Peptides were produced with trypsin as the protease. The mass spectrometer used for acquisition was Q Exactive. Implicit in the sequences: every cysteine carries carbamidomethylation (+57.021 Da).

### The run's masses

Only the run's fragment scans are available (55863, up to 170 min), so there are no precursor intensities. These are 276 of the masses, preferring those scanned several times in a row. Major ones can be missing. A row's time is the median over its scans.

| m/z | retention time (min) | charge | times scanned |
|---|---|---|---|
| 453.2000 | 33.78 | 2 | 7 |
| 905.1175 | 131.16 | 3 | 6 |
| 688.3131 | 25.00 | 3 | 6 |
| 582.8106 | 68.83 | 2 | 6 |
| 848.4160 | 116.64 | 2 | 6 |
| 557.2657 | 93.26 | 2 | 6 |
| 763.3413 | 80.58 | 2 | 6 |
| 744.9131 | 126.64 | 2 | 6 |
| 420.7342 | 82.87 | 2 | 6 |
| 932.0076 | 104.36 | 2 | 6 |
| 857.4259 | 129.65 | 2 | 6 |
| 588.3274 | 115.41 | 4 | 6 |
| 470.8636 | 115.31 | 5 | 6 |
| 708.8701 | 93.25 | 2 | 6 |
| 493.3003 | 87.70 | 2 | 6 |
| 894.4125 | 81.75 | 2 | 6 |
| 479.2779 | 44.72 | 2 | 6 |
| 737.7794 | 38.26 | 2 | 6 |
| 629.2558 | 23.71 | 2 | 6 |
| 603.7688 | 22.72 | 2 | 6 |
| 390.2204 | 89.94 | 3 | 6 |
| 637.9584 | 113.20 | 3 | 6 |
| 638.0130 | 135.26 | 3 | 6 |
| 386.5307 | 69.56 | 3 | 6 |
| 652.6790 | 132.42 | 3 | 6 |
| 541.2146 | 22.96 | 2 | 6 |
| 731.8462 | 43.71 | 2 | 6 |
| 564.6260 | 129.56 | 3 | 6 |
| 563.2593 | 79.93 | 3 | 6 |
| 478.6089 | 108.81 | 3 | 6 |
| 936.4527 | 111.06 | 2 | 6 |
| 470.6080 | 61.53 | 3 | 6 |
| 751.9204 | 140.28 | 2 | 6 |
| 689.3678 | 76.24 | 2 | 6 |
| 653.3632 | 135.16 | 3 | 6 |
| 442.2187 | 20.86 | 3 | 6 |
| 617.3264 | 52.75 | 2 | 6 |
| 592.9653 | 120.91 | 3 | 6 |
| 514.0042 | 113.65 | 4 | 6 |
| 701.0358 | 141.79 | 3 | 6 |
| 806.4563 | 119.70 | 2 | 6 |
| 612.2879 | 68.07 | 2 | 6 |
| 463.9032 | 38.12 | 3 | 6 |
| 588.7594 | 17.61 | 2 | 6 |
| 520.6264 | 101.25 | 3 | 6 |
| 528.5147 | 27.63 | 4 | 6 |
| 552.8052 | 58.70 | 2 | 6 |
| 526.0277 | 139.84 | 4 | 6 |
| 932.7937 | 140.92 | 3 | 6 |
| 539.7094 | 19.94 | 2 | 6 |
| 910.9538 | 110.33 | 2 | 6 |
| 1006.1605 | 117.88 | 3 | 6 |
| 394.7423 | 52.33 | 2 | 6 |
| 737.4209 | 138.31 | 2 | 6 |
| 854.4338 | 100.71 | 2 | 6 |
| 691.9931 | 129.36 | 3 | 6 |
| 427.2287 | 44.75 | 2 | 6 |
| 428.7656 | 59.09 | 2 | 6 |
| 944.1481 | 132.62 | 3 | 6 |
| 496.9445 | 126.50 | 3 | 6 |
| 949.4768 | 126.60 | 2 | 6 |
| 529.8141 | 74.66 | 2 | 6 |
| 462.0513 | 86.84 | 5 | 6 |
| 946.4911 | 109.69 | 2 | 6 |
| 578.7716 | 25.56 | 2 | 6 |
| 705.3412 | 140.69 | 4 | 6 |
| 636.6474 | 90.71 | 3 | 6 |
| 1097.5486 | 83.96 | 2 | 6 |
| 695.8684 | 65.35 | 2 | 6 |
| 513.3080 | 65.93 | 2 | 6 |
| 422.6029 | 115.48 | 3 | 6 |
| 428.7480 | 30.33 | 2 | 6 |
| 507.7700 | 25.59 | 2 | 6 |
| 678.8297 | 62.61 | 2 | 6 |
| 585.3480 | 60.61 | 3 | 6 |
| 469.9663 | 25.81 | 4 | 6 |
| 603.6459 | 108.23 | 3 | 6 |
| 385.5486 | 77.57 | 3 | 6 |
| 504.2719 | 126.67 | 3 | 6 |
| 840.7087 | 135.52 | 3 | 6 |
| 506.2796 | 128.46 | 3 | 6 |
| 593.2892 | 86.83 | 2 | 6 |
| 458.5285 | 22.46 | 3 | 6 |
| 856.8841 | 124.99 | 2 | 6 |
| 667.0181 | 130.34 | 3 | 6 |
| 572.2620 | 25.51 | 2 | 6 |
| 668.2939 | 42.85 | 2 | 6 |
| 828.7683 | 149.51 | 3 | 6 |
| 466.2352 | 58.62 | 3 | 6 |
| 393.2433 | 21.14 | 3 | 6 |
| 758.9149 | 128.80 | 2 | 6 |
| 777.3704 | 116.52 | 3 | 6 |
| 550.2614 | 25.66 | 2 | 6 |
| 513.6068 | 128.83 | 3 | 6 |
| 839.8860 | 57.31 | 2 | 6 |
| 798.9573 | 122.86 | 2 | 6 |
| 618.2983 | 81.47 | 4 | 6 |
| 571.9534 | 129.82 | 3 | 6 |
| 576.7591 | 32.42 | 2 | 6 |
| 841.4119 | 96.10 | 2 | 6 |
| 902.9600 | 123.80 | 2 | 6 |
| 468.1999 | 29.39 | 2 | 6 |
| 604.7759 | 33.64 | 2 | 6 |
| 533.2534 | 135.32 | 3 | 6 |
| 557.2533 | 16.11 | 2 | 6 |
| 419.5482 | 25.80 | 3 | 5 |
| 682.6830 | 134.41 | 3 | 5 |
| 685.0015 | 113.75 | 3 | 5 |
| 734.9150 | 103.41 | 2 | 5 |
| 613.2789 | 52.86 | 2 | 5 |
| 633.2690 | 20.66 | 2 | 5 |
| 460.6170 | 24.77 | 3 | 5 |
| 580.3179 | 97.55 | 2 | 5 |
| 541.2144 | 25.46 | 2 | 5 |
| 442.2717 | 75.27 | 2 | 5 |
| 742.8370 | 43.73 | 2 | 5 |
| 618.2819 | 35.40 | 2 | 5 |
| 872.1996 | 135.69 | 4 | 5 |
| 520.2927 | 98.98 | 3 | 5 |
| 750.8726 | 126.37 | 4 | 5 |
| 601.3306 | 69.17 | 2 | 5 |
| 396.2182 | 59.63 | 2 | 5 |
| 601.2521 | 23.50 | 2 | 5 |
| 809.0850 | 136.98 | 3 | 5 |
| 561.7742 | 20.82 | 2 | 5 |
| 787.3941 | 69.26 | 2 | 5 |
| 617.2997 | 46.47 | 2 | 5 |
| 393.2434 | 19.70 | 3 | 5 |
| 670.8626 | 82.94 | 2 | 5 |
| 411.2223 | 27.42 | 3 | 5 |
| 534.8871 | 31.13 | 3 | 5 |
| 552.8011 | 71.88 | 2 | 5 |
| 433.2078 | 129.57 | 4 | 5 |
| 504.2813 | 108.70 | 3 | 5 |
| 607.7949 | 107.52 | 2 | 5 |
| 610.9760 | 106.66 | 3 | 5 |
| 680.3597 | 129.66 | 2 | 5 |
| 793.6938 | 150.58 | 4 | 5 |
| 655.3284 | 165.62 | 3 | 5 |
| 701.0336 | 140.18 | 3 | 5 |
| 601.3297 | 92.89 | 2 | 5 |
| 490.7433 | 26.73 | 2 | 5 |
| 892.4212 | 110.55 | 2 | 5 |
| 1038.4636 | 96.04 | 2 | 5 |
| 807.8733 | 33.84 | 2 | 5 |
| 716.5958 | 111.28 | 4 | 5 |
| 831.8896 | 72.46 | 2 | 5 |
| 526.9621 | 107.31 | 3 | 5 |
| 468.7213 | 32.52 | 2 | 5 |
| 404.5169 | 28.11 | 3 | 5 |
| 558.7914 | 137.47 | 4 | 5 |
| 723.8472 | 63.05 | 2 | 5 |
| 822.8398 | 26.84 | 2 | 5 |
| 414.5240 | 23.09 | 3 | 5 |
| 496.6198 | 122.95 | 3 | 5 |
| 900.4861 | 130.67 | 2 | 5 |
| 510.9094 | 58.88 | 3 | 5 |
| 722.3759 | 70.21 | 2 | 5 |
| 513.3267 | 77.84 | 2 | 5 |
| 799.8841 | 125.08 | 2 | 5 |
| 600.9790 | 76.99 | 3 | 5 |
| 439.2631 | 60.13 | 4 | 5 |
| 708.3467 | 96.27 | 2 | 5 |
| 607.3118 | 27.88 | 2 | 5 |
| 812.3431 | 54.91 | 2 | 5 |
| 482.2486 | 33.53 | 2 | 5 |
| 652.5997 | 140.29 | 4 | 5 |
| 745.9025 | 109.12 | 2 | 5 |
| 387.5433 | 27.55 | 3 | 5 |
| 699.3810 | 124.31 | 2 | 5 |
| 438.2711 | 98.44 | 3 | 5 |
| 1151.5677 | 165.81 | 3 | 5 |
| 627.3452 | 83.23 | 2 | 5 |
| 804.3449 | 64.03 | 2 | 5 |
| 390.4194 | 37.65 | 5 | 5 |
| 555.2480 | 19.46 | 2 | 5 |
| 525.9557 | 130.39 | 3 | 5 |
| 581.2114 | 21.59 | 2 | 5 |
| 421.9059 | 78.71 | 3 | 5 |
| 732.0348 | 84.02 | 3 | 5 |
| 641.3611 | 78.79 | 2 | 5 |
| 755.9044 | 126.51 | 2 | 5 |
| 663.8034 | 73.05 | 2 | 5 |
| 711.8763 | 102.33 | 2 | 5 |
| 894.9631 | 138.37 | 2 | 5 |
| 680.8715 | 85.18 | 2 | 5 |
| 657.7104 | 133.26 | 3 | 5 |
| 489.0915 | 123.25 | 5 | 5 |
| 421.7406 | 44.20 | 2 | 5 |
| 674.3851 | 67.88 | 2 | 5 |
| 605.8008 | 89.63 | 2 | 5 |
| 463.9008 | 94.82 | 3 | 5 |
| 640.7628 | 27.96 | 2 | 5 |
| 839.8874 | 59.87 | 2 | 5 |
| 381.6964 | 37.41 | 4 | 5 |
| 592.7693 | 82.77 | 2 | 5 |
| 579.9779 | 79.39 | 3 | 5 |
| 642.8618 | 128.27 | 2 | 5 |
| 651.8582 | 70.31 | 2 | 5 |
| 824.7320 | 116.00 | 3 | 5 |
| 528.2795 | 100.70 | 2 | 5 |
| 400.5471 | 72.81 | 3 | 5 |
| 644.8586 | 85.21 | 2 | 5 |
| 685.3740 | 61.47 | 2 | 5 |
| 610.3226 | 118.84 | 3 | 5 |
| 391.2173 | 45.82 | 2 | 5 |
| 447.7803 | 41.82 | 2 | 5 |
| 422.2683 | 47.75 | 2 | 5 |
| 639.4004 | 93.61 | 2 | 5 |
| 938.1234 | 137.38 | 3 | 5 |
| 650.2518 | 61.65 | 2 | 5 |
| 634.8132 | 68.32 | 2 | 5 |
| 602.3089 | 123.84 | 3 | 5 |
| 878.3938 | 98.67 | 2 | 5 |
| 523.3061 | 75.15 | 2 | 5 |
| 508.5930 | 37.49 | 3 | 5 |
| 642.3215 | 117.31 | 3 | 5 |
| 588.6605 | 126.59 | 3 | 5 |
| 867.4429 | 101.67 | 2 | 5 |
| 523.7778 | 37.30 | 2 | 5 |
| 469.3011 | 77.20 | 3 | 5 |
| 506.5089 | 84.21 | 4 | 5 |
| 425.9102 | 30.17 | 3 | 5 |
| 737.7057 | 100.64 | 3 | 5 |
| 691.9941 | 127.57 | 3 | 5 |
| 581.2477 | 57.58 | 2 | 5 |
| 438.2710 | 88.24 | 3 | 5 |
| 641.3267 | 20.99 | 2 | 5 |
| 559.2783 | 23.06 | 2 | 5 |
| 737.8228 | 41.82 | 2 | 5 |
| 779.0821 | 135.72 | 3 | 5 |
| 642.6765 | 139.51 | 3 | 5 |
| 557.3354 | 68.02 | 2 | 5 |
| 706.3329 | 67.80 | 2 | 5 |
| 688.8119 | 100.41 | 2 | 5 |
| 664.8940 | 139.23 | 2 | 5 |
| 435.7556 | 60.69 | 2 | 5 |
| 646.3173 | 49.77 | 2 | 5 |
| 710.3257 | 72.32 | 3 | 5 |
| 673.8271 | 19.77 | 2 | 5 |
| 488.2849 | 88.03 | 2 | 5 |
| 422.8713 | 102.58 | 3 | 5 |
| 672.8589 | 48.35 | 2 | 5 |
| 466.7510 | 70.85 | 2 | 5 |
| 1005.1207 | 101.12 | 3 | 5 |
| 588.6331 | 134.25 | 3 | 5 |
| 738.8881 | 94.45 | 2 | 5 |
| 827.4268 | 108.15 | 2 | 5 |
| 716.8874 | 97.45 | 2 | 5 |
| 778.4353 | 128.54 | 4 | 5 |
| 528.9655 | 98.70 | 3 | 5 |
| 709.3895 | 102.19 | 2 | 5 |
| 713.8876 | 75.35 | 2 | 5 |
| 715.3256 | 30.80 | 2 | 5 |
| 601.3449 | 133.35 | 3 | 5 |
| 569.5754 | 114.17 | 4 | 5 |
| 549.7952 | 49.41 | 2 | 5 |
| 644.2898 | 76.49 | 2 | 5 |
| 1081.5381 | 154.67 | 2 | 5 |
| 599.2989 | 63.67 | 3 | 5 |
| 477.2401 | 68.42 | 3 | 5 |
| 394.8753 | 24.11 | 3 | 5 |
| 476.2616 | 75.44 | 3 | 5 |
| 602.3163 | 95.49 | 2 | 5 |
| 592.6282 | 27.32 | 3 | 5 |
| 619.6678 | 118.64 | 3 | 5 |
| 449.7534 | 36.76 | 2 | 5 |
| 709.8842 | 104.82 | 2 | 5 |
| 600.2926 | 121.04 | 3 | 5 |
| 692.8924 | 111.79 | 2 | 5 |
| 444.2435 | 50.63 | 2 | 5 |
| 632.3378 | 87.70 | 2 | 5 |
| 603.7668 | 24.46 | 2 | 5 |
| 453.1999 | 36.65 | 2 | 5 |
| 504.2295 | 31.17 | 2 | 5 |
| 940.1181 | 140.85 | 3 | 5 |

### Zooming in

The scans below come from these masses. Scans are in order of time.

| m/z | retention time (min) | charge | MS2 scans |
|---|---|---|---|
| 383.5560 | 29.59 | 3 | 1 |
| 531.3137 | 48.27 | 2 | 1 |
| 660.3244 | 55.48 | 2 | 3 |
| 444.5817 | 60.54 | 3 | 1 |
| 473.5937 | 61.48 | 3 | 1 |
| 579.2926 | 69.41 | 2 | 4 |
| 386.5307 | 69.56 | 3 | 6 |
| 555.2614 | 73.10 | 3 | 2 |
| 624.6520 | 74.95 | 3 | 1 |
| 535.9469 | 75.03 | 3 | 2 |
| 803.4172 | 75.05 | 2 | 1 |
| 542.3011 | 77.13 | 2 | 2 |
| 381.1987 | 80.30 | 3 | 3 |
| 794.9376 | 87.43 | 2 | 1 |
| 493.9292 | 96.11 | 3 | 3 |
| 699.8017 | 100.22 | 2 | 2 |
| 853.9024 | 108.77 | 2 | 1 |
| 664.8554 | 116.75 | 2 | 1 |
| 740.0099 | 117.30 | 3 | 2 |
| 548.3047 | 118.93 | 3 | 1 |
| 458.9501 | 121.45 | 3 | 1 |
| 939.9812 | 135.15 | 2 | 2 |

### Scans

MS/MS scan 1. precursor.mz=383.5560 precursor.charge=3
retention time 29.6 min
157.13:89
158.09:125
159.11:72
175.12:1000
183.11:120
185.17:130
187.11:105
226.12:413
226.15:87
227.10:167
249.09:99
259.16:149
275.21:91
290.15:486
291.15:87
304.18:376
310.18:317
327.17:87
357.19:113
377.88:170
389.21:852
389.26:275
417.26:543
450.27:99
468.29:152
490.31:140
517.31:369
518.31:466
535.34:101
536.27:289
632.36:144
Shortlist: {"RFLTNKVDR": "99%"}
Fragment assignments:
157.13:89 (?)
158.09:125 (y1-NH3)
159.11:72 (?)
175.12:1000 (y1)
183.11:120 (?)
185.17:130 (?)
187.11:105 (?)
226.12:413 (?)
226.15:87 (?)
227.10:167 (?)
249.09:99 (?)
259.16:149 (y4++)
275.21:91 (?)
290.15:486 (y2)
291.15:87 (?)
304.18:376 (b2)
310.18:317 (?)
327.17:87 (?)
357.19:113 (?)
377.88:170 (precursor-NH3+++)
389.21:852 (y3)
389.26:275 (a3)
417.26:543 (b3)
450.27:99 (?)
468.29:152 (?)
490.31:140 (a4)
517.31:369 (y4)
518.31:466 (b4)
535.34:101 (?)
536.27:289 (?)
632.36:144 (b5)

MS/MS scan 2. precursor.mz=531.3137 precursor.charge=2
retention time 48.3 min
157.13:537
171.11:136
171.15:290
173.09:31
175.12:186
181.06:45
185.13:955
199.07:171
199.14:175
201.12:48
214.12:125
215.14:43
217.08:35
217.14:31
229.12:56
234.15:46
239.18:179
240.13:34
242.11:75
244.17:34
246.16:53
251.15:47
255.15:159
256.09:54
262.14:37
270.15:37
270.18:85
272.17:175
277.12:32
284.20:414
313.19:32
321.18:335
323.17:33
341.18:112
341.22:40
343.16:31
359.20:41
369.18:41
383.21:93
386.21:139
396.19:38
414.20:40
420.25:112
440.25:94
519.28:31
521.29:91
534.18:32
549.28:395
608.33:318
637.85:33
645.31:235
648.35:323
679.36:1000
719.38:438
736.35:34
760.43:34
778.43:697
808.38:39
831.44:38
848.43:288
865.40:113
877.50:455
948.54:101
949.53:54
Shortlist: {"LAVVASTVSSK": "99%"}
Fragment assignments:
157.13:537 (a2)
171.11:136 (AV internal)
171.15:290 (VV-CO internal)
173.09:31 (?)
175.12:186 (?)
181.06:45 (?)
185.13:955 (b2)
199.07:171 (?)
199.14:175 (VV internal)
201.12:48 (TV internal)
214.12:125 (?)
215.14:43 (?)
217.08:35 (?)
217.14:31 (?)
229.12:56 (?)
234.15:46 (y2)
239.18:179 (?)
240.13:34 (?)
242.11:75 (?)
244.17:34 (?)
246.16:53 (?)
251.15:47 (?)
255.15:159 (?)
256.09:54 (?)
262.14:37 (?)
270.15:37 (?)
270.18:85 (AVV internal)
272.17:175 (?)
277.12:32 (?)
284.20:414 (b3)
313.19:32 (?)
321.18:335 (y3)
323.17:33 (?)
341.18:112 (?)
341.22:40 (AVVA internal)
343.16:31 (?)
359.20:41 (VAST internal)
369.18:41 (?)
383.21:93 (?)
386.21:139 (?)
396.19:38 (?)
414.20:40 (?)
420.25:112 (y4)
440.25:94 (?)
519.28:31 (?)
521.29:91 (y5)
534.18:32 (?)
549.28:395 (?)
608.33:318 (y6)
637.85:33 (?)
645.31:235 (?)
648.35:323 (?)
679.36:1000 (y7)
719.38:438 (?)
736.35:34 (?)
760.43:34 (y8-H2O)
778.43:697 (y8)
808.38:39 (?)
831.44:38 (?)
848.43:288 (?)
865.40:113 (?)
877.50:455 (y9)
948.54:101 (y10)
949.53:54 (?)

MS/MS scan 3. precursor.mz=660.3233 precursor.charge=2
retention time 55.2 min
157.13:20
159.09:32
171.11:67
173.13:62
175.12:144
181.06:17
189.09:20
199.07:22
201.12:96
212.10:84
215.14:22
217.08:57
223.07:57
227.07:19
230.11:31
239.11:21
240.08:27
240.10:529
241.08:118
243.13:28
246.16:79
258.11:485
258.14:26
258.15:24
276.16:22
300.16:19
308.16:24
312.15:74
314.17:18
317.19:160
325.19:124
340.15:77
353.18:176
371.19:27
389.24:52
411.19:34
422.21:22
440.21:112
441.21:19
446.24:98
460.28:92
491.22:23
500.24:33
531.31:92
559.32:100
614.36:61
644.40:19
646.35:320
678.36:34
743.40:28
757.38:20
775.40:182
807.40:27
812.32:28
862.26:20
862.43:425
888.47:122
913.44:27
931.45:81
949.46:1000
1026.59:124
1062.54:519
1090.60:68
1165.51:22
Shortlist: {"EQISSESLEAAR": "99%"}
Fragment assignments:
157.13:20 (?)
159.09:32 (?)
171.11:67 (?)
173.13:62 (IS-CO internal)
175.12:144 (y1)
181.06:17 (?)
189.09:20 (SE-CO internal)
199.07:22 (SE-H2O internal)
201.12:96 (IS internal)
212.10:84 (?)
215.14:22 (LE-CO internal)
217.08:57 (SE internal)
223.07:57 (?)
227.07:19 (?)
230.11:31 (a2)
239.11:21 (?)
240.08:27 (?)
240.10:529 (b2-H2O)
241.08:118 (b2-NH3)
243.13:28 (LE internal)
246.16:79 (y2)
258.11:485 (b2)
258.14:26 (?)
258.15:24 (?)
276.16:22 (?)
300.16:19 (?)
308.16:24 (?)
312.15:74 (?)
314.17:18 (LEA internal)
317.19:160 (y3)
325.19:124 (?)
340.15:77 (?)
353.18:176 (b3-H2O)
371.19:27 (b3)
389.24:52 (?)
411.19:34 (?)
422.21:22 (?)
440.21:112 (b4-H2O)
441.21:19 (?)
446.24:98 (y4)
460.28:92 (?)
491.22:23 (?)
500.24:33 (?)
531.31:92 (?)
559.32:100 (y5)
614.36:61 (?)
644.40:19 (?)
646.35:320 (y6)
678.36:34 (?)
743.40:28 (?)
757.38:20 (y7-H2O)
775.40:182 (y7)
807.40:27 (?)
812.32:28 (?)
862.26:20 (?)
862.43:425 (y8)
888.47:122 (?)
913.44:27 (?)
931.45:81 (y9-H2O)
949.46:1000 (y9)
1026.59:124 (?)
1062.54:519 (y10)
1090.60:68 (?)
1165.51:22 (?)

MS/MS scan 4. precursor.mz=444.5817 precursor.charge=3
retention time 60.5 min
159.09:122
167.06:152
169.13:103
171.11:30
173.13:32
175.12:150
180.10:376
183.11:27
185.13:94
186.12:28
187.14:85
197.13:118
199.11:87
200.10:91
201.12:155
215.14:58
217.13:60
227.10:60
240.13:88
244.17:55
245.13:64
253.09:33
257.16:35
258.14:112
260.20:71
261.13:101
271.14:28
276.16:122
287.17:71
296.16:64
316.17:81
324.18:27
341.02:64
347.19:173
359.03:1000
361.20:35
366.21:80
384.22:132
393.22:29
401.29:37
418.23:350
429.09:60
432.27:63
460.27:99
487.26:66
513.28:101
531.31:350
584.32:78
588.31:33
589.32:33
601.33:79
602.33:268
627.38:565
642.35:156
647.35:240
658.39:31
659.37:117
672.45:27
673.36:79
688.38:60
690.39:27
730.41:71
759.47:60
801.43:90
Shortlist: {"KGTPFAAQIAAEK": "99%"}
Fragment assignments:
159.09:122 (?)
167.06:152 (?)
169.13:103 (?)
171.11:30 (?)
173.13:32 (?)
175.12:150 (?)
180.10:376 (?)
183.11:27 (?)
185.13:94 (?)
186.12:28 (b2)
187.14:85 (?)
197.13:118 (?)
199.11:87 (?)
200.10:91 (?)
201.12:155 (?)
215.14:58 (?)
217.13:60 (?)
227.10:60 (?)
240.13:88 (?)
244.17:55 (?)
245.13:64 (?)
253.09:33 (?)
257.16:35 (?)
258.14:112 (y2-H2O)
260.20:71 (?)
261.13:101 (?)
271.14:28 (AAQ internal)
276.16:122 (y2)
287.17:71 (b3)
296.16:64 (?)
316.17:81 (PFA internal)
324.18:27 (?)
341.02:64 (?)
347.19:173 (y3)
359.03:1000 (?)
361.20:35 (?)
366.21:80 (b4-H2O)
384.22:132 (b4)
393.22:29 (?)
401.29:37 (?)
418.23:350 (y4)
429.09:60 (?)
432.27:63 (?)
460.27:99 (?)
487.26:66 (?)
513.28:101 (b5-H2O)
531.31:350 (?)
584.32:78 (b6-H2O)
588.31:33 (?)
589.32:33 (?)
601.33:79 (?)
602.33:268 (b6)
627.38:565 (?)
642.35:156 (y6-NH3)
647.35:240 (?)
658.39:31 (?)
659.37:117 (y6)
672.45:27 (?)
673.36:79 (b7)
688.38:60 (?)
690.39:27 (?)
730.41:71 (y7)
759.47:60 (?)
801.43:90 (?)

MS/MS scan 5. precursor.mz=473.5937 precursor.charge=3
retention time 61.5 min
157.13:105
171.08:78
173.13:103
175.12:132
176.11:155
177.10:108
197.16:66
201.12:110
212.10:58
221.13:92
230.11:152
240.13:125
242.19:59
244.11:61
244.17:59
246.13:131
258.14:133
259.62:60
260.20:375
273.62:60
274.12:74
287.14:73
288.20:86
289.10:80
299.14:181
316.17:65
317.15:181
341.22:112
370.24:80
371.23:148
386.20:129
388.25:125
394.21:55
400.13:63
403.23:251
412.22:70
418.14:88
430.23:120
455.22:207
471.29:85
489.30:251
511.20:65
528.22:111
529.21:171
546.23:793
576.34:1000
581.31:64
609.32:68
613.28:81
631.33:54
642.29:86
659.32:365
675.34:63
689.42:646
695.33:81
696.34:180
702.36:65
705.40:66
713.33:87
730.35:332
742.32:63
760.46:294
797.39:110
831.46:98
Shortlist: {"KEQCLALSTQLK": "99%"}
Fragment assignments:
157.13:105 (?)
171.08:78 (?)
173.13:103 (LS-CO internal)
175.12:132 (?)
176.11:155 (?)
177.10:108 (?)
197.16:66 (?)
201.12:110 (LS internal)
212.10:58 (TQ-H2O internal)
221.13:92 (?)
230.11:152 (TQ internal)
240.13:125 (b2-H2O)
242.19:59 (y2-H2O)
244.11:61 (?)
244.17:59 (?)
246.13:131 (CL-CO internal)
258.14:133 (b2)
259.62:60 (?)
260.20:375 (y2)
273.62:60 (b4++)
274.12:74 (CL internal)
287.14:73 (?)
288.20:86 (?)
289.10:80 (QC internal)
299.14:181 (STQ-H2O internal)
316.17:65 (?)
317.15:181 (STQ internal)
341.22:112 (?)
370.24:80 (y3-H2O)
371.23:148 (y3-NH3)
386.20:129 (b3)
388.25:125 (y3)
394.21:55 (?)
400.13:63 (EQC-H2O internal)
403.23:251 (?)
412.22:70 (?)
418.14:88 (EQC internal)
430.23:120 (LSTQ internal)
455.22:207 (?)
471.29:85 (y4-H2O)
489.30:251 (y4)
511.20:65 (?)
528.22:111 (b4-H2O)
529.21:171 (b4-NH3)
546.23:793 (b4)
576.34:1000 (y5)
581.31:64 (?)
609.32:68 (?)
613.28:81 (?)
631.33:54 (a5)
642.29:86 (b5-NH3)
659.32:365 (b5)
675.34:63 (?)
689.42:646 (y6)
695.33:81 (?)
696.34:180 (?)
702.36:65 (a6)
705.40:66 (?)
713.33:87 (b6-NH3)
730.35:332 (b6)
742.32:63 (?)
760.46:294 (y7)
797.39:110 (?)
831.46:98 (?)

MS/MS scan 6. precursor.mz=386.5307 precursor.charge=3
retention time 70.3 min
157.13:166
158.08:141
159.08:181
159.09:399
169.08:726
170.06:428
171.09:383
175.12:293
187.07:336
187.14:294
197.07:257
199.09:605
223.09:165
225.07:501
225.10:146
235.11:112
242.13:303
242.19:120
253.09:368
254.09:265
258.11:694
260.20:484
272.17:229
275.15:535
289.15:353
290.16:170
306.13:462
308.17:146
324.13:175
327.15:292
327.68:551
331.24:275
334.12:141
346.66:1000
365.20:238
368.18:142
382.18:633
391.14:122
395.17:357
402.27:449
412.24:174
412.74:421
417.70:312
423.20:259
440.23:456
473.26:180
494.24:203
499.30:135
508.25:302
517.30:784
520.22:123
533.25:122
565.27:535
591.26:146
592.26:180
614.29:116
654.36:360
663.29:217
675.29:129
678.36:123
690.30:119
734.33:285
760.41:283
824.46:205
Shortlist: {"M(ox)WGLHDAAIK": "98%"}
Fragment assignments:
157.13:166 (?)
158.08:141 (?)
159.08:181 (?)
159.09:399 (W immonium)
169.08:726 (?)
170.06:428 (?)
171.09:383 (?)
175.12:293 (?)
187.07:336 (?)
187.14:294 (?)
197.07:257 (?)
199.09:605 (?)
223.09:165 (?)
225.07:501 (?)
225.10:146 (?)
235.11:112 (?)
242.13:303 (?)
242.19:120 (y2-H2O)
253.09:368 (?)
254.09:265 (?)
258.11:694 (DAA internal)
260.20:484 (y2)
272.17:229 (?)
275.15:535 (?)
289.15:353 (?)
290.16:170 (?)
306.13:462 (a2)
308.17:146 (GLH internal)
324.13:175 (HDA internal)
327.15:292 (b3-CH4SO)
327.68:551 (y6++)
331.24:275 (y3)
334.12:141 (b2)
346.66:1000 (?)
365.20:238 (precursor-CH4SO+++)
368.18:142 (?)
382.18:633 (?)
391.14:122 (b3)
395.17:357 (HDAA internal)
402.27:449 (y4)
412.24:174 (?)
412.74:421 (y8++)
417.70:312 (?)
423.20:259 (GLHD internal)
440.23:456 (b4-CH4SO)
473.26:180 (?)
494.24:203 (?)
499.30:135 (?)
508.25:302 (?)
517.30:784 (y5)
520.22:123 (?)
533.25:122 (?)
565.27:535 (?)
591.26:146 (?)
592.26:180 (?)
614.29:116 (?)
654.36:360 (y6)
663.29:217 (?)
675.29:129 (?)
678.36:123 (?)
690.30:119 (?)
734.33:285 (?)
760.41:283 (?)
824.46:205 (y8)

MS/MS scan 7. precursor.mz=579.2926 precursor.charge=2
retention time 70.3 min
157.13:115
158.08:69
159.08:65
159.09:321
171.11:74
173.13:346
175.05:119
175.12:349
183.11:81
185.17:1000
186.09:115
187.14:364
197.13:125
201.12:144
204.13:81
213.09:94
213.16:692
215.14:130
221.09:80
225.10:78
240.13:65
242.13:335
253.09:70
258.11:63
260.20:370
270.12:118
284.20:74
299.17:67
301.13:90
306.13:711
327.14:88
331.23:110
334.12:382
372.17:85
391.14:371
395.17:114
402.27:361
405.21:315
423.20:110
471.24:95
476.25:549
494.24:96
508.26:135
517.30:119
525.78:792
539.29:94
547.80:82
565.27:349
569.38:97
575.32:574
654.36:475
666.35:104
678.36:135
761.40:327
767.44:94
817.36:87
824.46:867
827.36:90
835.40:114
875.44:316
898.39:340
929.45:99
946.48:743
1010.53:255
Same neutral mass as scan 6, in a different charge state and at about the same time. Recurring here: scan 6's b2, b3, y2, y3, y4, y5, y6 and y8.
Shortlist: {"M(ox)WGLHDAAIK": "99%"}
Fragment assignments:
157.13:115 (?)
158.08:69 (?)
159.08:65 (?)
159.09:321 (W immonium)
171.11:74 (?)
173.13:346 (?)
175.05:119 (?)
175.12:349 (?)
183.11:81 (?)
185.17:1000 (?)
186.09:115 (?)
187.14:364 (?)
197.13:125 (?)
201.12:144 (?)
204.13:81 (?)
213.09:94 (?)
213.16:692 (?)
215.14:130 (?)
221.09:80 (?)
225.10:78 (?)
240.13:65 (?)
242.13:335 (?)
253.09:70 (?)
258.11:63 (DAA internal)
260.20:370 (y2)
270.12:118 (b2-CH4SO)
284.20:74 (?)
299.17:67 (?)
301.13:90 (?)
306.13:711 (a2)
327.14:88 (b3-CH4SO)
331.23:110 (y3)
334.12:382 (b2)
372.17:85 (?)
391.14:371 (b3)
395.17:114 (HDAA internal)
402.27:361 (y4)
405.21:315 (?)
423.20:110 (GLHD internal)
471.24:95 (?)
476.25:549 (?)
494.24:96 (?)
508.26:135 (?)
517.30:119 (y5)
525.78:792 (?)
539.29:94 (?)
547.80:82 (?)
565.27:349 (?)
569.38:97 (?)
575.32:574 (?)
654.36:475 (y6)
666.35:104 (?)
678.36:135 (?)
761.40:327 (?)
767.44:94 (y7)
817.36:87 (?)
824.46:867 (y8)
827.36:90 (b7)
835.40:114 (?)
875.44:316 (?)
898.39:340 (b8)
929.45:99 (?)
946.48:743 (?)
1010.53:255 (y9)

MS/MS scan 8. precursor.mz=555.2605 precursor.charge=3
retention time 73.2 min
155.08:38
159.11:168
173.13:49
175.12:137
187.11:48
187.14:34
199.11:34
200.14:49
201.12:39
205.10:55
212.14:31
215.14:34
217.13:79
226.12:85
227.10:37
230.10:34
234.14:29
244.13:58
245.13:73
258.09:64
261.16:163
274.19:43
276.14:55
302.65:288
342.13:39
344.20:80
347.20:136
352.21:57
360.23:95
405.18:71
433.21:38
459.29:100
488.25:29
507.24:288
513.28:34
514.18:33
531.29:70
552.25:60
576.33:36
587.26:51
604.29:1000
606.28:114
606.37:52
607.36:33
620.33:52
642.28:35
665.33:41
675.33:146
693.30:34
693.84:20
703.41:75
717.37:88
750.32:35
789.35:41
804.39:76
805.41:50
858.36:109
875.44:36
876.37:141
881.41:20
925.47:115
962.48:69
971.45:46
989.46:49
Shortlist: {"DGPEDKFSLAPCATR": "99%"}
Fragment assignments:
155.08:38 (GP internal)
159.11:168 (?)
173.13:49 (SL-CO internal)
175.12:137 (y1)
187.11:48 (?)
187.14:34 (?)
199.11:34 (PE-CO internal)
200.14:49 (?)
201.12:39 (SL internal)
205.10:55 (?)
212.14:31 (?)
215.14:34 (?)
217.13:79 (?)
226.12:85 (?)
227.10:37 (PE internal)
230.10:34 (PC-CO internal)
234.14:29 (?)
244.13:58 (DK internal)
245.13:73 (?)
258.09:64 (PC internal)
261.16:163 (?)
274.19:43 (?)
276.14:55 (?)
302.65:288 (y5++)
342.13:39 (PED internal)
344.20:80 (?)
347.20:136 (y3)
352.21:57 (?)
360.23:95 (?)
405.18:71 (?)
433.21:38 (?)
459.29:100 (?)
488.25:29 (?)
507.24:288 (y4)
513.28:34 (?)
514.18:33 (b5)
531.29:70 (?)
552.25:60 (?)
576.33:36 (?)
587.26:51 (y5-NH3)
604.29:1000 (y5)
606.28:114 (?)
606.37:52 (?)
607.36:33 (?)
620.33:52 (?)
642.28:35 (b6)
665.33:41 (?)
675.33:146 (y6)
693.30:34 (?)
693.84:20 (?)
703.41:75 (?)
717.37:88 (?)
750.32:35 (?)
789.35:41 (b7)
804.39:76 (?)
805.41:50 (?)
858.36:109 (b8-H2O)
875.44:36 (y8)
876.37:141 (b8)
881.41:20 (?)
925.47:115 (?)
962.48:69 (?)
971.45:46 (b9-H2O)
989.46:49 (b9)

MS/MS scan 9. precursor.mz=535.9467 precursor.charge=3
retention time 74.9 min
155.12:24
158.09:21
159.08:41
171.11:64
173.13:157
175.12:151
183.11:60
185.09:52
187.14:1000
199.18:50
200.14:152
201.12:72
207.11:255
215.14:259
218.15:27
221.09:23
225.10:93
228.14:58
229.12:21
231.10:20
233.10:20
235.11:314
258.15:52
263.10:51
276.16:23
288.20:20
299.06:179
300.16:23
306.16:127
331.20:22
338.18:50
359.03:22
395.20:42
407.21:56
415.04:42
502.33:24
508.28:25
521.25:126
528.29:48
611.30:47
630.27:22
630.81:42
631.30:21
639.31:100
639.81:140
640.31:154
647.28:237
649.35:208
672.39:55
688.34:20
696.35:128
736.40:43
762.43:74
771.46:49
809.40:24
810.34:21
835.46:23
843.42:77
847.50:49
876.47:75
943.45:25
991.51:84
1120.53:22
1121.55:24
Shortlist: {"TILGTEDNIKNMTR": "99%"}
Fragment assignments:
155.12:24 (?)
158.09:21 (y1-NH3)
159.08:41 (GT internal)
171.11:64 (LG internal)
173.13:157 (?)
175.12:151 (y1)
183.11:60 (?)
185.09:52 (?)
187.14:1000 (a2)
199.18:50 (?)
200.14:152 (NI-CO internal)
201.12:72 (?)
207.11:255 (?)
215.14:259 (b2)
218.15:27 (?)
221.09:23 (?)
225.10:93 (?)
228.14:58 (NI internal)
229.12:21 (?)
231.10:20 (TE internal)
233.10:20 (MT internal)
235.11:314 (?)
258.15:52 (?)
263.10:51 (?)
276.16:23 (y2)
288.20:20 (?)
299.06:179 (?)
300.16:23 (?)
306.16:127 (?)
331.20:22 (?)
338.18:50 (?)
359.03:22 (?)
395.20:42 (?)
407.21:56 (y3)
415.04:42 (?)
502.33:24 (?)
508.28:25 (?)
521.25:126 (y4)
528.29:48 (?)
611.30:47 (y10++)
630.27:22 (?)
630.81:42 (y11-H2O++)
631.30:21 (y11-NH3++)
639.31:100 (?)
639.81:140 (y11++)
640.31:154 (y11++ iso1)
647.28:237 (?)
649.35:208 (y5)
672.39:55 (?)
688.34:20 (?)
696.35:128 (y12++)
736.40:43 (?)
762.43:74 (y6)
771.46:49 (?)
809.40:24 (?)
810.34:21 (?)
835.46:23 (?)
843.42:77 (?)
847.50:49 (?)
876.47:75 (y7)
943.45:25 (?)
991.51:84 (y8)
1120.53:22 (y9)
1121.55:24 (?)

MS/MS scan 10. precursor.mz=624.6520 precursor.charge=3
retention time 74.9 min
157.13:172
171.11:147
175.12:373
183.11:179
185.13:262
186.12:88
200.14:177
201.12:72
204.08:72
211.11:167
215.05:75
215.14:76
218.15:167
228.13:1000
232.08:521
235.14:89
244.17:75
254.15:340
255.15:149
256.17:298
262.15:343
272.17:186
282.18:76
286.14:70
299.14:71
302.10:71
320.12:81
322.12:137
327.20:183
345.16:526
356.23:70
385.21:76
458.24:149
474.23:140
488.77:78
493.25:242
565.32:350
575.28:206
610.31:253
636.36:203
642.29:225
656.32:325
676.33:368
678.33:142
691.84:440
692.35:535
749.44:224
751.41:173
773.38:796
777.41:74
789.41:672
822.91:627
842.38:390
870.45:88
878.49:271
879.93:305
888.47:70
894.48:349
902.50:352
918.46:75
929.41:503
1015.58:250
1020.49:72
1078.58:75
Shortlist: {"INVYYNEATGGRYVPR": "90%"}
Fragment assignments:
157.13:172 (?)
171.11:147 (?)
175.12:373 (y1)
183.11:179 (?)
185.13:262 (?)
186.12:88 (y3++)
200.14:177 (a2)
201.12:72 (?)
204.08:72 (?)
211.11:167 (b2-NH3)
215.05:75 (?)
215.14:76 (?)
218.15:167 (?)
228.13:1000 (b2)
232.08:521 (?)
235.14:89 (?)
244.17:75 (?)
254.15:340 (?)
255.15:149 (y2-NH3)
256.17:298 (?)
262.15:343 (?)
272.17:186 (y2)
282.18:76 (?)
286.14:70 (?)
299.14:71 (?)
302.10:71 (?)
320.12:81 (?)
322.12:137 (?)
327.20:183 (b3)
345.16:526 (?)
356.23:70 (?)
385.21:76 (?)
458.24:149 (?)
474.23:140 (?)
488.77:78 (y9++)
493.25:242 (?)
565.32:350 (?)
575.28:206 (?)
610.31:253 (y11++)
636.36:203 (?)
642.29:225 (?)
656.32:325 (?)
676.33:368 (?)
678.33:142 (?)
691.84:440 (y12++)
692.35:535 (y12++ iso1)
749.44:224 (?)
751.41:173 (?)
773.38:796 (y13++)
777.41:74 (?)
789.41:672 (?)
822.91:627 (y14++)
842.38:390 (?)
870.45:88 (?)
878.49:271 (?)
879.93:305 (y15++)
888.47:70 (y8-NH3)
894.48:349 (?)
902.50:352 (?)
918.46:75 (?)
929.41:503 (?)
1015.58:250 (?)
1020.49:72 (?)
1078.58:75 (?)

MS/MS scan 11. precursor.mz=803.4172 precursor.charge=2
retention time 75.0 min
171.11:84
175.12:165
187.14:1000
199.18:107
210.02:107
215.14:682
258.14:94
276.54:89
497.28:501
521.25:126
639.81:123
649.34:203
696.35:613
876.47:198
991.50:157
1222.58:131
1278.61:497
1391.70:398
The same neutral mass as scan 9, in a different charge state and at about the same time. The peaks in common include scan 9's b2, y1, y4, y5, y7, y8, y11++ and y12++.
Shortlist: {"TILGTEDNIKNMTR": "99%"}
Fragment assignments:
171.11:84 (LG internal)
175.12:165 (y1)
187.14:1000 (a2)
199.18:107 (?)
210.02:107 (?)
215.14:682 (b2)
258.14:94 (?)
276.54:89 (?)
497.28:501 (?)
521.25:126 (y4)
639.81:123 (y11++)
649.34:203 (y5)
696.35:613 (y12++)
876.47:198 (y7)
991.50:157 (y8)
1222.58:131 (?)
1278.61:497 (y11)
1391.70:398 (y12)

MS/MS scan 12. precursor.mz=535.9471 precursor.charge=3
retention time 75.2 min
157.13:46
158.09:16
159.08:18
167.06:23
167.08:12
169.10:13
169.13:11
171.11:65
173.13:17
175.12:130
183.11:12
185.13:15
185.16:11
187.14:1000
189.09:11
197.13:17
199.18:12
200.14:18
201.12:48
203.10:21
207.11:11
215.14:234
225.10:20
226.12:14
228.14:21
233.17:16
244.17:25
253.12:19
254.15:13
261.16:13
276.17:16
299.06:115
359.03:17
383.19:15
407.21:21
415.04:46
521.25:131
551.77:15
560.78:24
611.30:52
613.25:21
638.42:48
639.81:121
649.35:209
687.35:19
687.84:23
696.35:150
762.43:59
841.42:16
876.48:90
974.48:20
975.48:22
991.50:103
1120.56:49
The same neutral mass as scan 11, in a different charge state and at about the same time. Shared peaks include scan 11's b2, y1, y4, y5, y7, y8, y11++ and y12++.
Shortlist: {"TILGTEDNIKNMTR": "99%"}
Fragment assignments:
157.13:46 (?)
158.09:16 (y1-NH3)
159.08:18 (GT internal)
167.06:23 (?)
167.08:12 (?)
169.10:13 (?)
169.13:11 (?)
171.11:65 (LG internal)
173.13:17 (?)
175.12:130 (y1)
183.11:12 (?)
185.13:15 (?)
185.16:11 (?)
187.14:1000 (a2)
189.09:11 (?)
197.13:17 (b2-H2O)
199.18:12 (?)
200.14:18 (NI-CO internal)
201.12:48 (?)
203.10:21 (?)
207.11:11 (?)
215.14:234 (b2)
225.10:20 (?)
226.12:14 (?)
228.14:21 (NI internal)
233.17:16 (?)
244.17:25 (?)
253.12:19 (?)
254.15:13 (?)
261.16:13 (?)
276.17:16 (y2)
299.06:115 (?)
359.03:17 (?)
383.19:15 (?)
407.21:21 (y3)
415.04:46 (?)
521.25:131 (y4)
551.77:15 (y9-H2O++)
560.78:24 (y9++)
611.30:52 (y10++)
613.25:21 (?)
638.42:48 (?)
639.81:121 (y11++)
649.35:209 (y5)
687.35:19 (y12-H2O++)
687.84:23 (y12-NH3++)
696.35:150 (y12++)
762.43:59 (y6)
841.42:16 (?)
876.48:90 (y7)
974.48:20 (y8-NH3)
975.48:22 (y8-NH3 iso1)
991.50:103 (y8)
1120.56:49 (?)

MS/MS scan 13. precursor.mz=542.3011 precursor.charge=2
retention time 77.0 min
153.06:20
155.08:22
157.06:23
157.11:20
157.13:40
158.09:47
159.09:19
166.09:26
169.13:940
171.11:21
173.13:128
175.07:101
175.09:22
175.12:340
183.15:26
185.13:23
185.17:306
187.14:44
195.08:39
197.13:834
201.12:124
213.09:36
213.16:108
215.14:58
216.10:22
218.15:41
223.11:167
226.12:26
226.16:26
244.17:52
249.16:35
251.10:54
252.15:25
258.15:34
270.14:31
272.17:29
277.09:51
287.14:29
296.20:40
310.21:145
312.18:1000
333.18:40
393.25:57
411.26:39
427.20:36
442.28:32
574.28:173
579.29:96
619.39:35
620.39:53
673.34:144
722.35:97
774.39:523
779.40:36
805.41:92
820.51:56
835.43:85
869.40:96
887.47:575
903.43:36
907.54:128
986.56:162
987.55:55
Shortlist: {"PVITVFDHR": "99%"}
Fragment assignments:
153.06:20 (?)
155.08:22 (?)
157.06:23 (?)
157.11:20 (y1-H2O)
157.13:40 (?)
158.09:47 (y1-NH3)
159.09:19 (?)
166.09:26 (?)
169.13:940 (a2)
171.11:21 (?)
173.13:128 (TV-CO internal)
175.07:101 (?)
175.09:22 (?)
175.12:340 (y1)
183.15:26 (?)
185.13:23 (?)
185.17:306 (VI-CO internal)
187.14:44 (IT-CO internal)
195.08:39 (?)
197.13:834 (b2)
201.12:124 (TV internal)
213.09:36 (?)
213.16:108 (VI internal)
215.14:58 (IT internal)
216.10:22 (?)
218.15:41 (?)
223.11:167 (?)
226.12:26 (?)
226.16:26 (?)
244.17:52 (?)
249.16:35 (?)
251.10:54 (?)
252.15:25 (?)
258.15:34 (?)
270.14:31 (?)
272.17:29 (?)
277.09:51 (?)
287.14:29 (?)
296.20:40 (?)
310.21:145 (b3)
312.18:1000 (y2)
333.18:40 (?)
393.25:57 (b4-H2O)
411.26:39 (b4)
427.20:36 (y3)
442.28:32 (?)
574.28:173 (y4)
579.29:96 (?)
619.39:35 (?)
620.39:53 (?)
673.34:144 (y5)
722.35:97 (?)
774.39:523 (y6)
779.40:36 (?)
805.41:92 (?)
820.51:56 (?)
835.43:85 (?)
869.40:96 (?)
887.47:575 (y7)
903.43:36 (?)
907.54:128 (?)
986.56:162 (?)
987.55:55 (?)

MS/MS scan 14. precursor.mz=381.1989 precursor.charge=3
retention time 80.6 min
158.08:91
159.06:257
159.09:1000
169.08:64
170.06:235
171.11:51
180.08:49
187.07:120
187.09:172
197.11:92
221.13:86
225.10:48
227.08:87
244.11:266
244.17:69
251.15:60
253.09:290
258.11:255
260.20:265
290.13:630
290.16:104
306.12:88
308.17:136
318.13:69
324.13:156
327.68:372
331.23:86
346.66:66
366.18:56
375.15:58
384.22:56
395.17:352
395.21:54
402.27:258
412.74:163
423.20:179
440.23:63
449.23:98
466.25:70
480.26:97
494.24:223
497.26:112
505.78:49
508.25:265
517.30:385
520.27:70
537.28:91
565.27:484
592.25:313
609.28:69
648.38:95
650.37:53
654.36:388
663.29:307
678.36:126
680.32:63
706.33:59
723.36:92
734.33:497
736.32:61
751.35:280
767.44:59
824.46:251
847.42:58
Against scan 6, the neutral mass is about 16.00 Da lighter. Recurring here: scan 6's y2, y3, y4, y5, y6, y6++, y8 and y8++. Moved by the same mass: scan 6's b2 to 318.13, b3 to 375.15.
Shortlist: {"MWGLHDAAIK": "99%"}
Fragment assignments:
158.08:91 (?)
159.06:257 (?)
159.09:1000 (W immonium)
169.08:64 (?)
170.06:235 (?)
171.11:51 (?)
180.08:49 (?)
187.07:120 (?)
187.09:172 (?)
197.11:92 (?)
221.13:86 (?)
225.10:48 (?)
227.08:87 (?)
244.11:266 (?)
244.17:69 (?)
251.15:60 (?)
253.09:290 (?)
258.11:255 (DAA internal)
260.20:265 (y2)
290.13:630 (a2)
290.16:104 (?)
306.12:88 (?)
308.17:136 (GLH internal)
318.13:69 (b2)
324.13:156 (HDA internal)
327.68:372 (y6++)
331.23:86 (y3)
346.66:66 (?)
366.18:56 (LHD internal)
375.15:58 (b3)
384.22:56 (y7++)
395.17:352 (HDAA internal)
395.21:54 (?)
402.27:258 (y4)
412.74:163 (y8++)
423.20:179 (GLHD internal)
440.23:63 (?)
449.23:98 (?)
466.25:70 (?)
480.26:97 (?)
494.24:223 (?)
497.26:112 (y9-NH3++)
505.78:49 (y9++)
508.25:265 (?)
517.30:385 (y5)
520.27:70 (?)
537.28:91 (?)
565.27:484 (?)
592.25:313 (?)
609.28:69 (?)
648.38:95 (?)
650.37:53 (?)
654.36:388 (y6)
663.29:307 (?)
678.36:126 (?)
680.32:63 (?)
706.33:59 (?)
723.36:92 (?)
734.33:497 (?)
736.32:61 (?)
751.35:280 (?)
767.44:59 (y7)
824.46:251 (y8)
847.42:58 (?)

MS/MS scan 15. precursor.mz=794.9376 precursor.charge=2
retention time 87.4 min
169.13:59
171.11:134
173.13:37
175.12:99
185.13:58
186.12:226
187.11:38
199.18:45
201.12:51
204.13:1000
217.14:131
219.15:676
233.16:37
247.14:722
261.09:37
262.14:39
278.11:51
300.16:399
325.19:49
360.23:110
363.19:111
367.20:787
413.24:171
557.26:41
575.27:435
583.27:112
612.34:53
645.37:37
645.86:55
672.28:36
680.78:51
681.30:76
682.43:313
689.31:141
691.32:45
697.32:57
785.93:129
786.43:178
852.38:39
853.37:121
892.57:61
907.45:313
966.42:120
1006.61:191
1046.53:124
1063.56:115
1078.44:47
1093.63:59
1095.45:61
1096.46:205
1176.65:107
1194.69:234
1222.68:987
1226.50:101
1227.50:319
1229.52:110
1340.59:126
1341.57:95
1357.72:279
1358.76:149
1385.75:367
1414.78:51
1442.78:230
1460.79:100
Shortlist: {"LGELLRPLNSEYGK": "99%"}
Fragment assignments:
169.13:59 (?)
171.11:134 (b2)
173.13:37 (?)
175.12:99 (?)
185.13:58 (?)
186.12:226 (y2-H2O)
187.11:38 (y2-NH3)
199.18:45 (?)
201.12:51 (?)
204.13:1000 (y2)
217.14:131 (?)
219.15:676 (?)
233.16:37 (?)
247.14:722 (?)
261.09:37 (?)
262.14:39 (?)
278.11:51 (?)
300.16:399 (b3)
325.19:49 (PLN internal)
360.23:110 (?)
363.19:111 (?)
367.20:787 (y3)
413.24:171 (b4)
557.26:41 (?)
575.27:435 (?)
583.27:112 (y5)
612.34:53 (?)
645.37:37 (y11++)
645.86:55 (y11++ iso1)
672.28:36 (?)
680.78:51 (?)
681.30:76 (?)
682.43:313 (b6)
689.31:141 (?)
691.32:45 (?)
697.32:57 (y6)
785.93:129 (precursor-H2O++)
786.43:178 (precursor-NH3++)
852.38:39 (?)
853.37:121 (?)
892.57:61 (b8)
907.45:313 (y8)
966.42:120 (?)
1006.61:191 (b9)
1046.53:124 (y9-NH3)
1063.56:115 (y9)
1078.44:47 (?)
1093.63:59 (b10)
1095.45:61 (?)
1096.46:205 (?)
1176.65:107 (y10)
1194.69:234 (a11)
1222.68:987 (b11)
1226.50:101 (?)
1227.50:319 (?)
1229.52:110 (?)
1340.59:126 (?)
1341.57:95 (?)
1357.72:279 (?)
1358.76:149 (?)
1385.75:367 (b12)
1414.78:51 (a13)
1442.78:230 (b13)
1460.79:100 (?)

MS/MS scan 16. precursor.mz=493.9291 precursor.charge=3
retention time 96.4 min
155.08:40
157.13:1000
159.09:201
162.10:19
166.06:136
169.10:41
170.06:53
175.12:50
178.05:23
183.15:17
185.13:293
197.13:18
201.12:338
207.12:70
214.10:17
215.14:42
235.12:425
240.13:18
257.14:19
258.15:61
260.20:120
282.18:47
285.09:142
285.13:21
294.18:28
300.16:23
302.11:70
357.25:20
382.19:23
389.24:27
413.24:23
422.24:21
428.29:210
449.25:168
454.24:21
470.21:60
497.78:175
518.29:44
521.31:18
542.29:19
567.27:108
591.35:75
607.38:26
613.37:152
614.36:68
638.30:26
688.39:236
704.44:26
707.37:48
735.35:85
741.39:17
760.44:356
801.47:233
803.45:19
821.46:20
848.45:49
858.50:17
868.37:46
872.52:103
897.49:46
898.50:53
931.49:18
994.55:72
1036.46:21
Shortlist: {"AIWDPHFGQPAIK": "99%"}
Fragment assignments:
155.08:40 (?)
157.13:1000 (a2)
159.09:201 (W immonium)
162.10:19 (?)
166.06:136 (?)
169.10:41 (PA internal)
170.06:53 (?)
175.12:50 (?)
178.05:23 (?)
183.15:17 (?)
185.13:293 (b2)
197.13:18 (?)
201.12:338 (?)
207.12:70 (PH-CO internal)
214.10:17 (?)
215.14:42 (?)
235.12:425 (PH internal)
240.13:18 (?)
257.14:19 (HF-CO internal)
258.15:61 (?)
260.20:120 (y2)
282.18:47 (PAI internal)
285.09:142 (?)
285.13:21 (HF internal)
294.18:28 (?)
300.16:23 (?)
302.11:70 (WD internal)
357.25:20 (?)
382.19:23 (PHF internal)
389.24:27 (?)
413.24:23 (?)
422.24:21 (?)
428.29:210 (y4)
449.25:168 (y8++)
454.24:21 (?)
470.21:60 (HFGQ internal)
497.78:175 (y9++)
518.29:44 (?)
521.31:18 (?)
542.29:19 (?)
567.27:108 (PHFGQ internal)
591.35:75 (?)
607.38:26 (?)
613.37:152 (y6)
614.36:68 (?)
638.30:26 (?)
688.39:236 (?)
704.44:26 (?)
707.37:48 (?)
735.35:85 (?)
741.39:17 (?)
760.44:356 (y7)
801.47:233 (?)
803.45:19 (?)
821.46:20 (?)
848.45:49 (?)
858.50:17 (?)
868.37:46 (?)
872.52:103 (?)
897.49:46 (y8)
898.50:53 (?)
931.49:18 (?)
994.55:72 (y9)
1036.46:21 (?)

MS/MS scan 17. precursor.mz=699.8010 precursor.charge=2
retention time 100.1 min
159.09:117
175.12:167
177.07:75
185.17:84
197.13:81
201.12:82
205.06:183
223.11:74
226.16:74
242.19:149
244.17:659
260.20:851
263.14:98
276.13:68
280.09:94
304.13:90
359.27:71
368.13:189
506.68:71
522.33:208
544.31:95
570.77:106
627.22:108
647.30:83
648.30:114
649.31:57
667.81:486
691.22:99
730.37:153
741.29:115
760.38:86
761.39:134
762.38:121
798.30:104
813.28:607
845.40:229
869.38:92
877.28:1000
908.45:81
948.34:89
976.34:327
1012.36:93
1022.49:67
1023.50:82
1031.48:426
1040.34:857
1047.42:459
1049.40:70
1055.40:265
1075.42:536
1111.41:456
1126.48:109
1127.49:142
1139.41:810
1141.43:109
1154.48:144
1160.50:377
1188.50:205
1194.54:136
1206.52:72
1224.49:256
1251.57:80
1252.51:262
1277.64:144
Shortlist: {"M(ox)GYWDADYVIK and a sodium ion in place of a proton (+21.982 Da), position not fixed by the fragments": "90%"}
Fragment assignments:
159.09:117 (W immonium)
175.12:167 (?)
177.07:75 (a2)
185.17:84 (?)
197.13:81 (?)
201.12:82 (?)
205.06:183 (b2)
223.11:74 (?)
226.16:74 (?)
242.19:149 (y2-H2O)
244.17:659 (?)
260.20:851 (y2)
263.14:98 (YV internal)
276.13:68 (?)
280.09:94 (?)
304.13:90 (b3-CH4SO)
359.27:71 (y3)
368.13:189 (b3)
506.68:71 (?)
522.33:208 (y4)
544.31:95 (?)
570.77:106 (?)
627.22:108 (b5-CH4SO)
647.30:83 (?)
648.30:114 (?)
649.31:57 (?)
667.81:486 (precursor-CH4SO++)
691.22:99 (b5)
730.37:153 (?)
741.29:115 (?)
760.38:86 (?)
761.39:134 (?)
762.38:121 (?)
798.30:104 (?)
813.28:607 (b7-CH4SO)
845.40:229 (y7)
869.38:92 (?)
877.28:1000 (b7)
908.45:81 (?)
948.34:89 (?)
976.34:327 (b8-CH4SO)
1012.36:93 (?)
1022.49:67 (?)
1023.50:82 (?)
1031.48:426 (y8)
1040.34:857 (b8)
1047.42:459 (?)
1049.40:70 (?)
1055.40:265 (?)
1075.42:536 (b9-CH4SO)
1111.41:456 (a9)
1126.48:109 (?)
1127.49:142 (?)
1139.41:810 (b9)
1141.43:109 (?)
1154.48:144 (?)
1160.50:377 (?)
1188.50:205 (b10-CH4SO)
1194.54:136 (y9)
1206.52:72 (?)
1224.49:256 (?)
1251.57:80 (y10)
1252.51:262 (?)
1277.64:144 (?)

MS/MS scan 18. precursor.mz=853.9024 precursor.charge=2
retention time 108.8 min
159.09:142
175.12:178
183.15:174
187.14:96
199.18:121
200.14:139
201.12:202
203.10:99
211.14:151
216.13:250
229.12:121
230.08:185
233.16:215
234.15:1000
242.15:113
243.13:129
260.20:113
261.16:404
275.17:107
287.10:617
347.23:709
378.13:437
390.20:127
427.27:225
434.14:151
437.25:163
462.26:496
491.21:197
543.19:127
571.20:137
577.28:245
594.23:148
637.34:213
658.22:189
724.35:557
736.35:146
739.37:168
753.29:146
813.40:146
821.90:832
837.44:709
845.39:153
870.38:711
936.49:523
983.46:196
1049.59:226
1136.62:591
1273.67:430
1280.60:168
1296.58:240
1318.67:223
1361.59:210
Shortlist: unidentified

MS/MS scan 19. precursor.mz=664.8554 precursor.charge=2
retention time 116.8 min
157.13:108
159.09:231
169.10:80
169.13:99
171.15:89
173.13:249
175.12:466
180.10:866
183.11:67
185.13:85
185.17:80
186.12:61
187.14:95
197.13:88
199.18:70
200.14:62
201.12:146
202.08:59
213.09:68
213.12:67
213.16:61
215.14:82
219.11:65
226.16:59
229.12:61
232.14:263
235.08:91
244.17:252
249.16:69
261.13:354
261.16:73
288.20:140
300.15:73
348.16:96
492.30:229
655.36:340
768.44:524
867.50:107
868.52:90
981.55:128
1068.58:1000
Shortlist: {"IM(ox)SNVLYFIGR": "99%"}
Fragment assignments:
157.13:108 (?)
159.09:231 (?)
169.10:80 (?)
169.13:99 (?)
171.15:89 (?)
173.13:249 (?)
175.12:466 (y1)
180.10:866 (?)
183.11:67 (?)
185.13:85 (?)
185.17:80 (VL-CO internal)
186.12:61 (?)
187.14:95 (?)
197.13:88 (b2-CH4SO)
199.18:70 (?)
200.14:62 (?)
201.12:146 (?)
202.08:59 (SN internal)
213.09:68 (?)
213.12:67 (?)
213.16:61 (VL internal)
215.14:82 (?)
219.11:65 (?)
226.16:59 (?)
229.12:61 (?)
232.14:263 (y2)
235.08:91 (M(ox)S internal)
244.17:252 (?)
249.16:69 (?)
261.13:354 (b2)
261.16:73 (?)
288.20:140 (?)
300.15:73 (?)
348.16:96 (b3)
492.30:229 (y4)
655.36:340 (y5)
768.44:524 (y6)
867.50:107 (y7)
868.52:90 (?)
981.55:128 (y8)
1068.58:1000 (y9)

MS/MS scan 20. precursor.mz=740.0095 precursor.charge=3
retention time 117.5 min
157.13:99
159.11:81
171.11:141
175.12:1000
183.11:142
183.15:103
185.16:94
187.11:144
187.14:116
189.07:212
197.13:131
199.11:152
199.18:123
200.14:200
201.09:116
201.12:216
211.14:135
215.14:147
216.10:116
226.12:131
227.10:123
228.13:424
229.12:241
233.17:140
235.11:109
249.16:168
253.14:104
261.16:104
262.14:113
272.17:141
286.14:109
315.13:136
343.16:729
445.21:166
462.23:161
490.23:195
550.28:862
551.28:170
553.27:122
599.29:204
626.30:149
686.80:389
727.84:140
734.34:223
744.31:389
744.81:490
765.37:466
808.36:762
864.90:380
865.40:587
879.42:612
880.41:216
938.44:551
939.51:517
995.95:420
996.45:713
Shortlist: {"GGLDFLKDDENINSQPFMR with a sodium ion in place of a proton (+21.982 Da); the site is not settled": "90%"}
Fragment assignments:
157.13:99 (?)
159.11:81 (?)
171.11:141 (GL internal)
175.12:1000 (y1)
183.11:142 (?)
183.15:103 (?)
185.16:94 (?)
187.11:144 (?)
187.14:116 (?)
189.07:212 (?)
197.13:131 (?)
199.11:152 (?)
199.18:123 (?)
200.14:200 (a3)
201.09:116 (?)
201.12:216 (LD-CO internal)
211.14:135 (?)
215.14:147 (?)
216.10:116 (SQ internal)
226.12:131 (QP internal)
227.10:123 (?)
228.13:424 (b3)
229.12:241 (LD internal)
233.17:140 (FL-CO internal)
235.11:109 (?)
249.16:168 (?)
253.14:104 (?)
261.16:104 (FL internal)
262.14:113 (?)
272.17:141 (?)
286.14:109 (GLD internal)
315.13:136 (?)
343.16:729 (b4)
445.21:166 (?)
462.23:161 (a5)
490.23:195 (b5)
550.28:862 (y4)
551.28:170 (?)
553.27:122 (?)
599.29:204 (?)
626.30:149 (?)
686.80:389 (y11++)
727.84:140 (?)
734.34:223 (precursor-NH3+++)
744.31:389 (y12++)
744.81:490 (y12++ iso1)
765.37:466 (y6)
808.36:762 (y13++)
864.90:380 (y14++)
865.40:587 (y14++ iso1)
879.42:612 (y7)
880.41:216 (?)
938.44:551 (y15++)
939.51:517 (?)
995.95:420 (y16++)
996.45:713 (y16++ iso1)

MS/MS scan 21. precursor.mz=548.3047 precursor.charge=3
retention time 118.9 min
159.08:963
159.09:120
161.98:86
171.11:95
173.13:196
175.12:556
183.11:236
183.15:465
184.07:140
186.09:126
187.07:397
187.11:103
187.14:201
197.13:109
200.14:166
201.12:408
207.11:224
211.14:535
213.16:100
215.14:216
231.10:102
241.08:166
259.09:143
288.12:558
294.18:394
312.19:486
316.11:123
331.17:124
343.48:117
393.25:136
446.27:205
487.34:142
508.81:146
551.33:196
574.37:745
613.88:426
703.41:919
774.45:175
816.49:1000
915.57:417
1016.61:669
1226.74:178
Shortlist: {"TGEEPLTVLESAIRK": "99%"}
Fragment assignments:
159.08:963 (b2)
159.09:120 (?)
161.98:86 (?)
171.11:95 (?)
173.13:196 (TV-CO internal)
175.12:556 (?)
183.11:236 (TV-H2O internal)
183.15:465 (PL-CO internal)
184.07:140 (?)
186.09:126 (?)
187.07:397 (GE internal)
187.11:103 (?)
187.14:201 (LT-CO internal)
197.13:109 (LT-H2O internal)
200.14:166 (y3-NH3++)
201.12:408 (TV internal)
207.11:224 (?)
211.14:535 (PL internal)
213.16:100 (VL internal)
215.14:216 (LT internal)
231.10:102 (EE-CO internal)
241.08:166 (EE-H2O internal)
259.09:143 (EE internal)
288.12:558 (b3)
294.18:394 (PLT-H2O internal)
312.19:486 (PLT internal)
316.11:123 (GEE internal)
331.17:124 (?)
343.48:117 (?)
393.25:136 (?)
446.27:205 (?)
487.34:142 (y4)
508.81:146 (y9++)
551.33:196 (?)
574.37:745 (y5)
613.88:426 (y11++)
703.41:919 (y6)
774.45:175 (?)
816.49:1000 (y7)
915.57:417 (y8)
1016.61:669 (y9)
1226.74:178 (y11)

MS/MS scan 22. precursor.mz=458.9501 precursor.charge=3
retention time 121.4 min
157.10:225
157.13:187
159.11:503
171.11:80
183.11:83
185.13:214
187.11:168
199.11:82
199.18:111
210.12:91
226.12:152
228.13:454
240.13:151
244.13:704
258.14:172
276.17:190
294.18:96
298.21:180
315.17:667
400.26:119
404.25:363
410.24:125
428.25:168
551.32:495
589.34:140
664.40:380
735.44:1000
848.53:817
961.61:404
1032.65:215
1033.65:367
Shortlist: {"VSGVALLALFKEK": "99%"}
Fragment assignments:
157.10:225 (GV internal)
157.13:187 (AL-CO internal)
159.11:503 (a2)
171.11:80 (VA internal)
183.11:83 (?)
185.13:214 (AL internal)
187.11:168 (b2)
199.11:82 (?)
199.18:111 (?)
210.12:91 (?)
226.12:152 (b3-H2O)
228.13:454 (GVA internal)
240.13:151 (?)
244.13:704 (b3)
258.14:172 (y2-H2O)
276.17:190 (FK internal)
294.18:96 (?)
298.21:180 (ALL internal)
315.17:667 (SGVA internal)
400.26:119 (?)
404.25:363 (y3)
410.24:125 (?)
428.25:168 (?)
551.32:495 (y4)
589.34:140 (?)
664.40:380 (y5)
735.44:1000 (y6)
848.53:817 (y7)
961.61:404 (y8)
1032.65:215 (y9)
1033.65:367 (?)

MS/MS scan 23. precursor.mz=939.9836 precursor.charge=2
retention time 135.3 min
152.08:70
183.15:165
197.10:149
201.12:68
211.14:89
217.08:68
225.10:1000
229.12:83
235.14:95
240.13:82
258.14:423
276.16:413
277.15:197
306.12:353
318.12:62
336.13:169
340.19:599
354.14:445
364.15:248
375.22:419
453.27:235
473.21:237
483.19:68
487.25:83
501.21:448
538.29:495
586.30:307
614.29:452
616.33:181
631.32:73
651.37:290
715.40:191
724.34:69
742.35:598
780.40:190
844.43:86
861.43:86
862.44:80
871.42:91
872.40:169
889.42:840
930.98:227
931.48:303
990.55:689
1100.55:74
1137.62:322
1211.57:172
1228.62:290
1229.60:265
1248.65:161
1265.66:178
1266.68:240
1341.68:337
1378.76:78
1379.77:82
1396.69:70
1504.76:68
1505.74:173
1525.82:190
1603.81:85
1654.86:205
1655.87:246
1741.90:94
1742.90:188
Shortlist: none found

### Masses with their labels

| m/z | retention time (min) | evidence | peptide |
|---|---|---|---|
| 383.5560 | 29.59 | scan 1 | RFLTNKVDR |
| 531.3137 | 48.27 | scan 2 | LAVVASTVSSK |
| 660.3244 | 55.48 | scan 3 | EQISSESLEAAR |
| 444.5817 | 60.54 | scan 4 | KGTPFAAQIAAEK |
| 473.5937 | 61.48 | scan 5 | KEQCLALSTQLK |
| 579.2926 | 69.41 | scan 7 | M(ox)WGLHDAAIK |
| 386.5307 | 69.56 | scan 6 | M(ox)WGLHDAAIK |
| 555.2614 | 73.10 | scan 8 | DGPEDKFSLAPCATR |
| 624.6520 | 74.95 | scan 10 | INVYYNEATGGRYVPR |
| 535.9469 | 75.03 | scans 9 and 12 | TILGTEDNIKNMTR |
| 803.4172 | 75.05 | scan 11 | TILGTEDNIKNMTR |
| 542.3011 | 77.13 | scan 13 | PVITVFDHR |
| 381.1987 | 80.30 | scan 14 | MWGLHDAAIK |
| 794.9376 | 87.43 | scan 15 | LGELLRPLNSEYGK |
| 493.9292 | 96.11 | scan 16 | AIWDPHFGQPAIK |
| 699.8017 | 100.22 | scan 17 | M(ox)GYWDADYVIK, carrying a sodium ion in place of a proton (+21.982 Da) at an undetermined site |
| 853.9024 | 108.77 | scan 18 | no label |
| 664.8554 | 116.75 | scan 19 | IM(ox)SNVLYFIGR |
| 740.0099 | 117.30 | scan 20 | GGLDFLKDDENINSQPFMR and a sodium ion in place of a proton (+21.982 Da), position not fixed by the fragments |
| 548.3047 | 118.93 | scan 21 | TGEEPLTVLESAIRK |
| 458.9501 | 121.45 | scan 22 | VSGVALLALFKEK |
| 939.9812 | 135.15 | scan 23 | no label |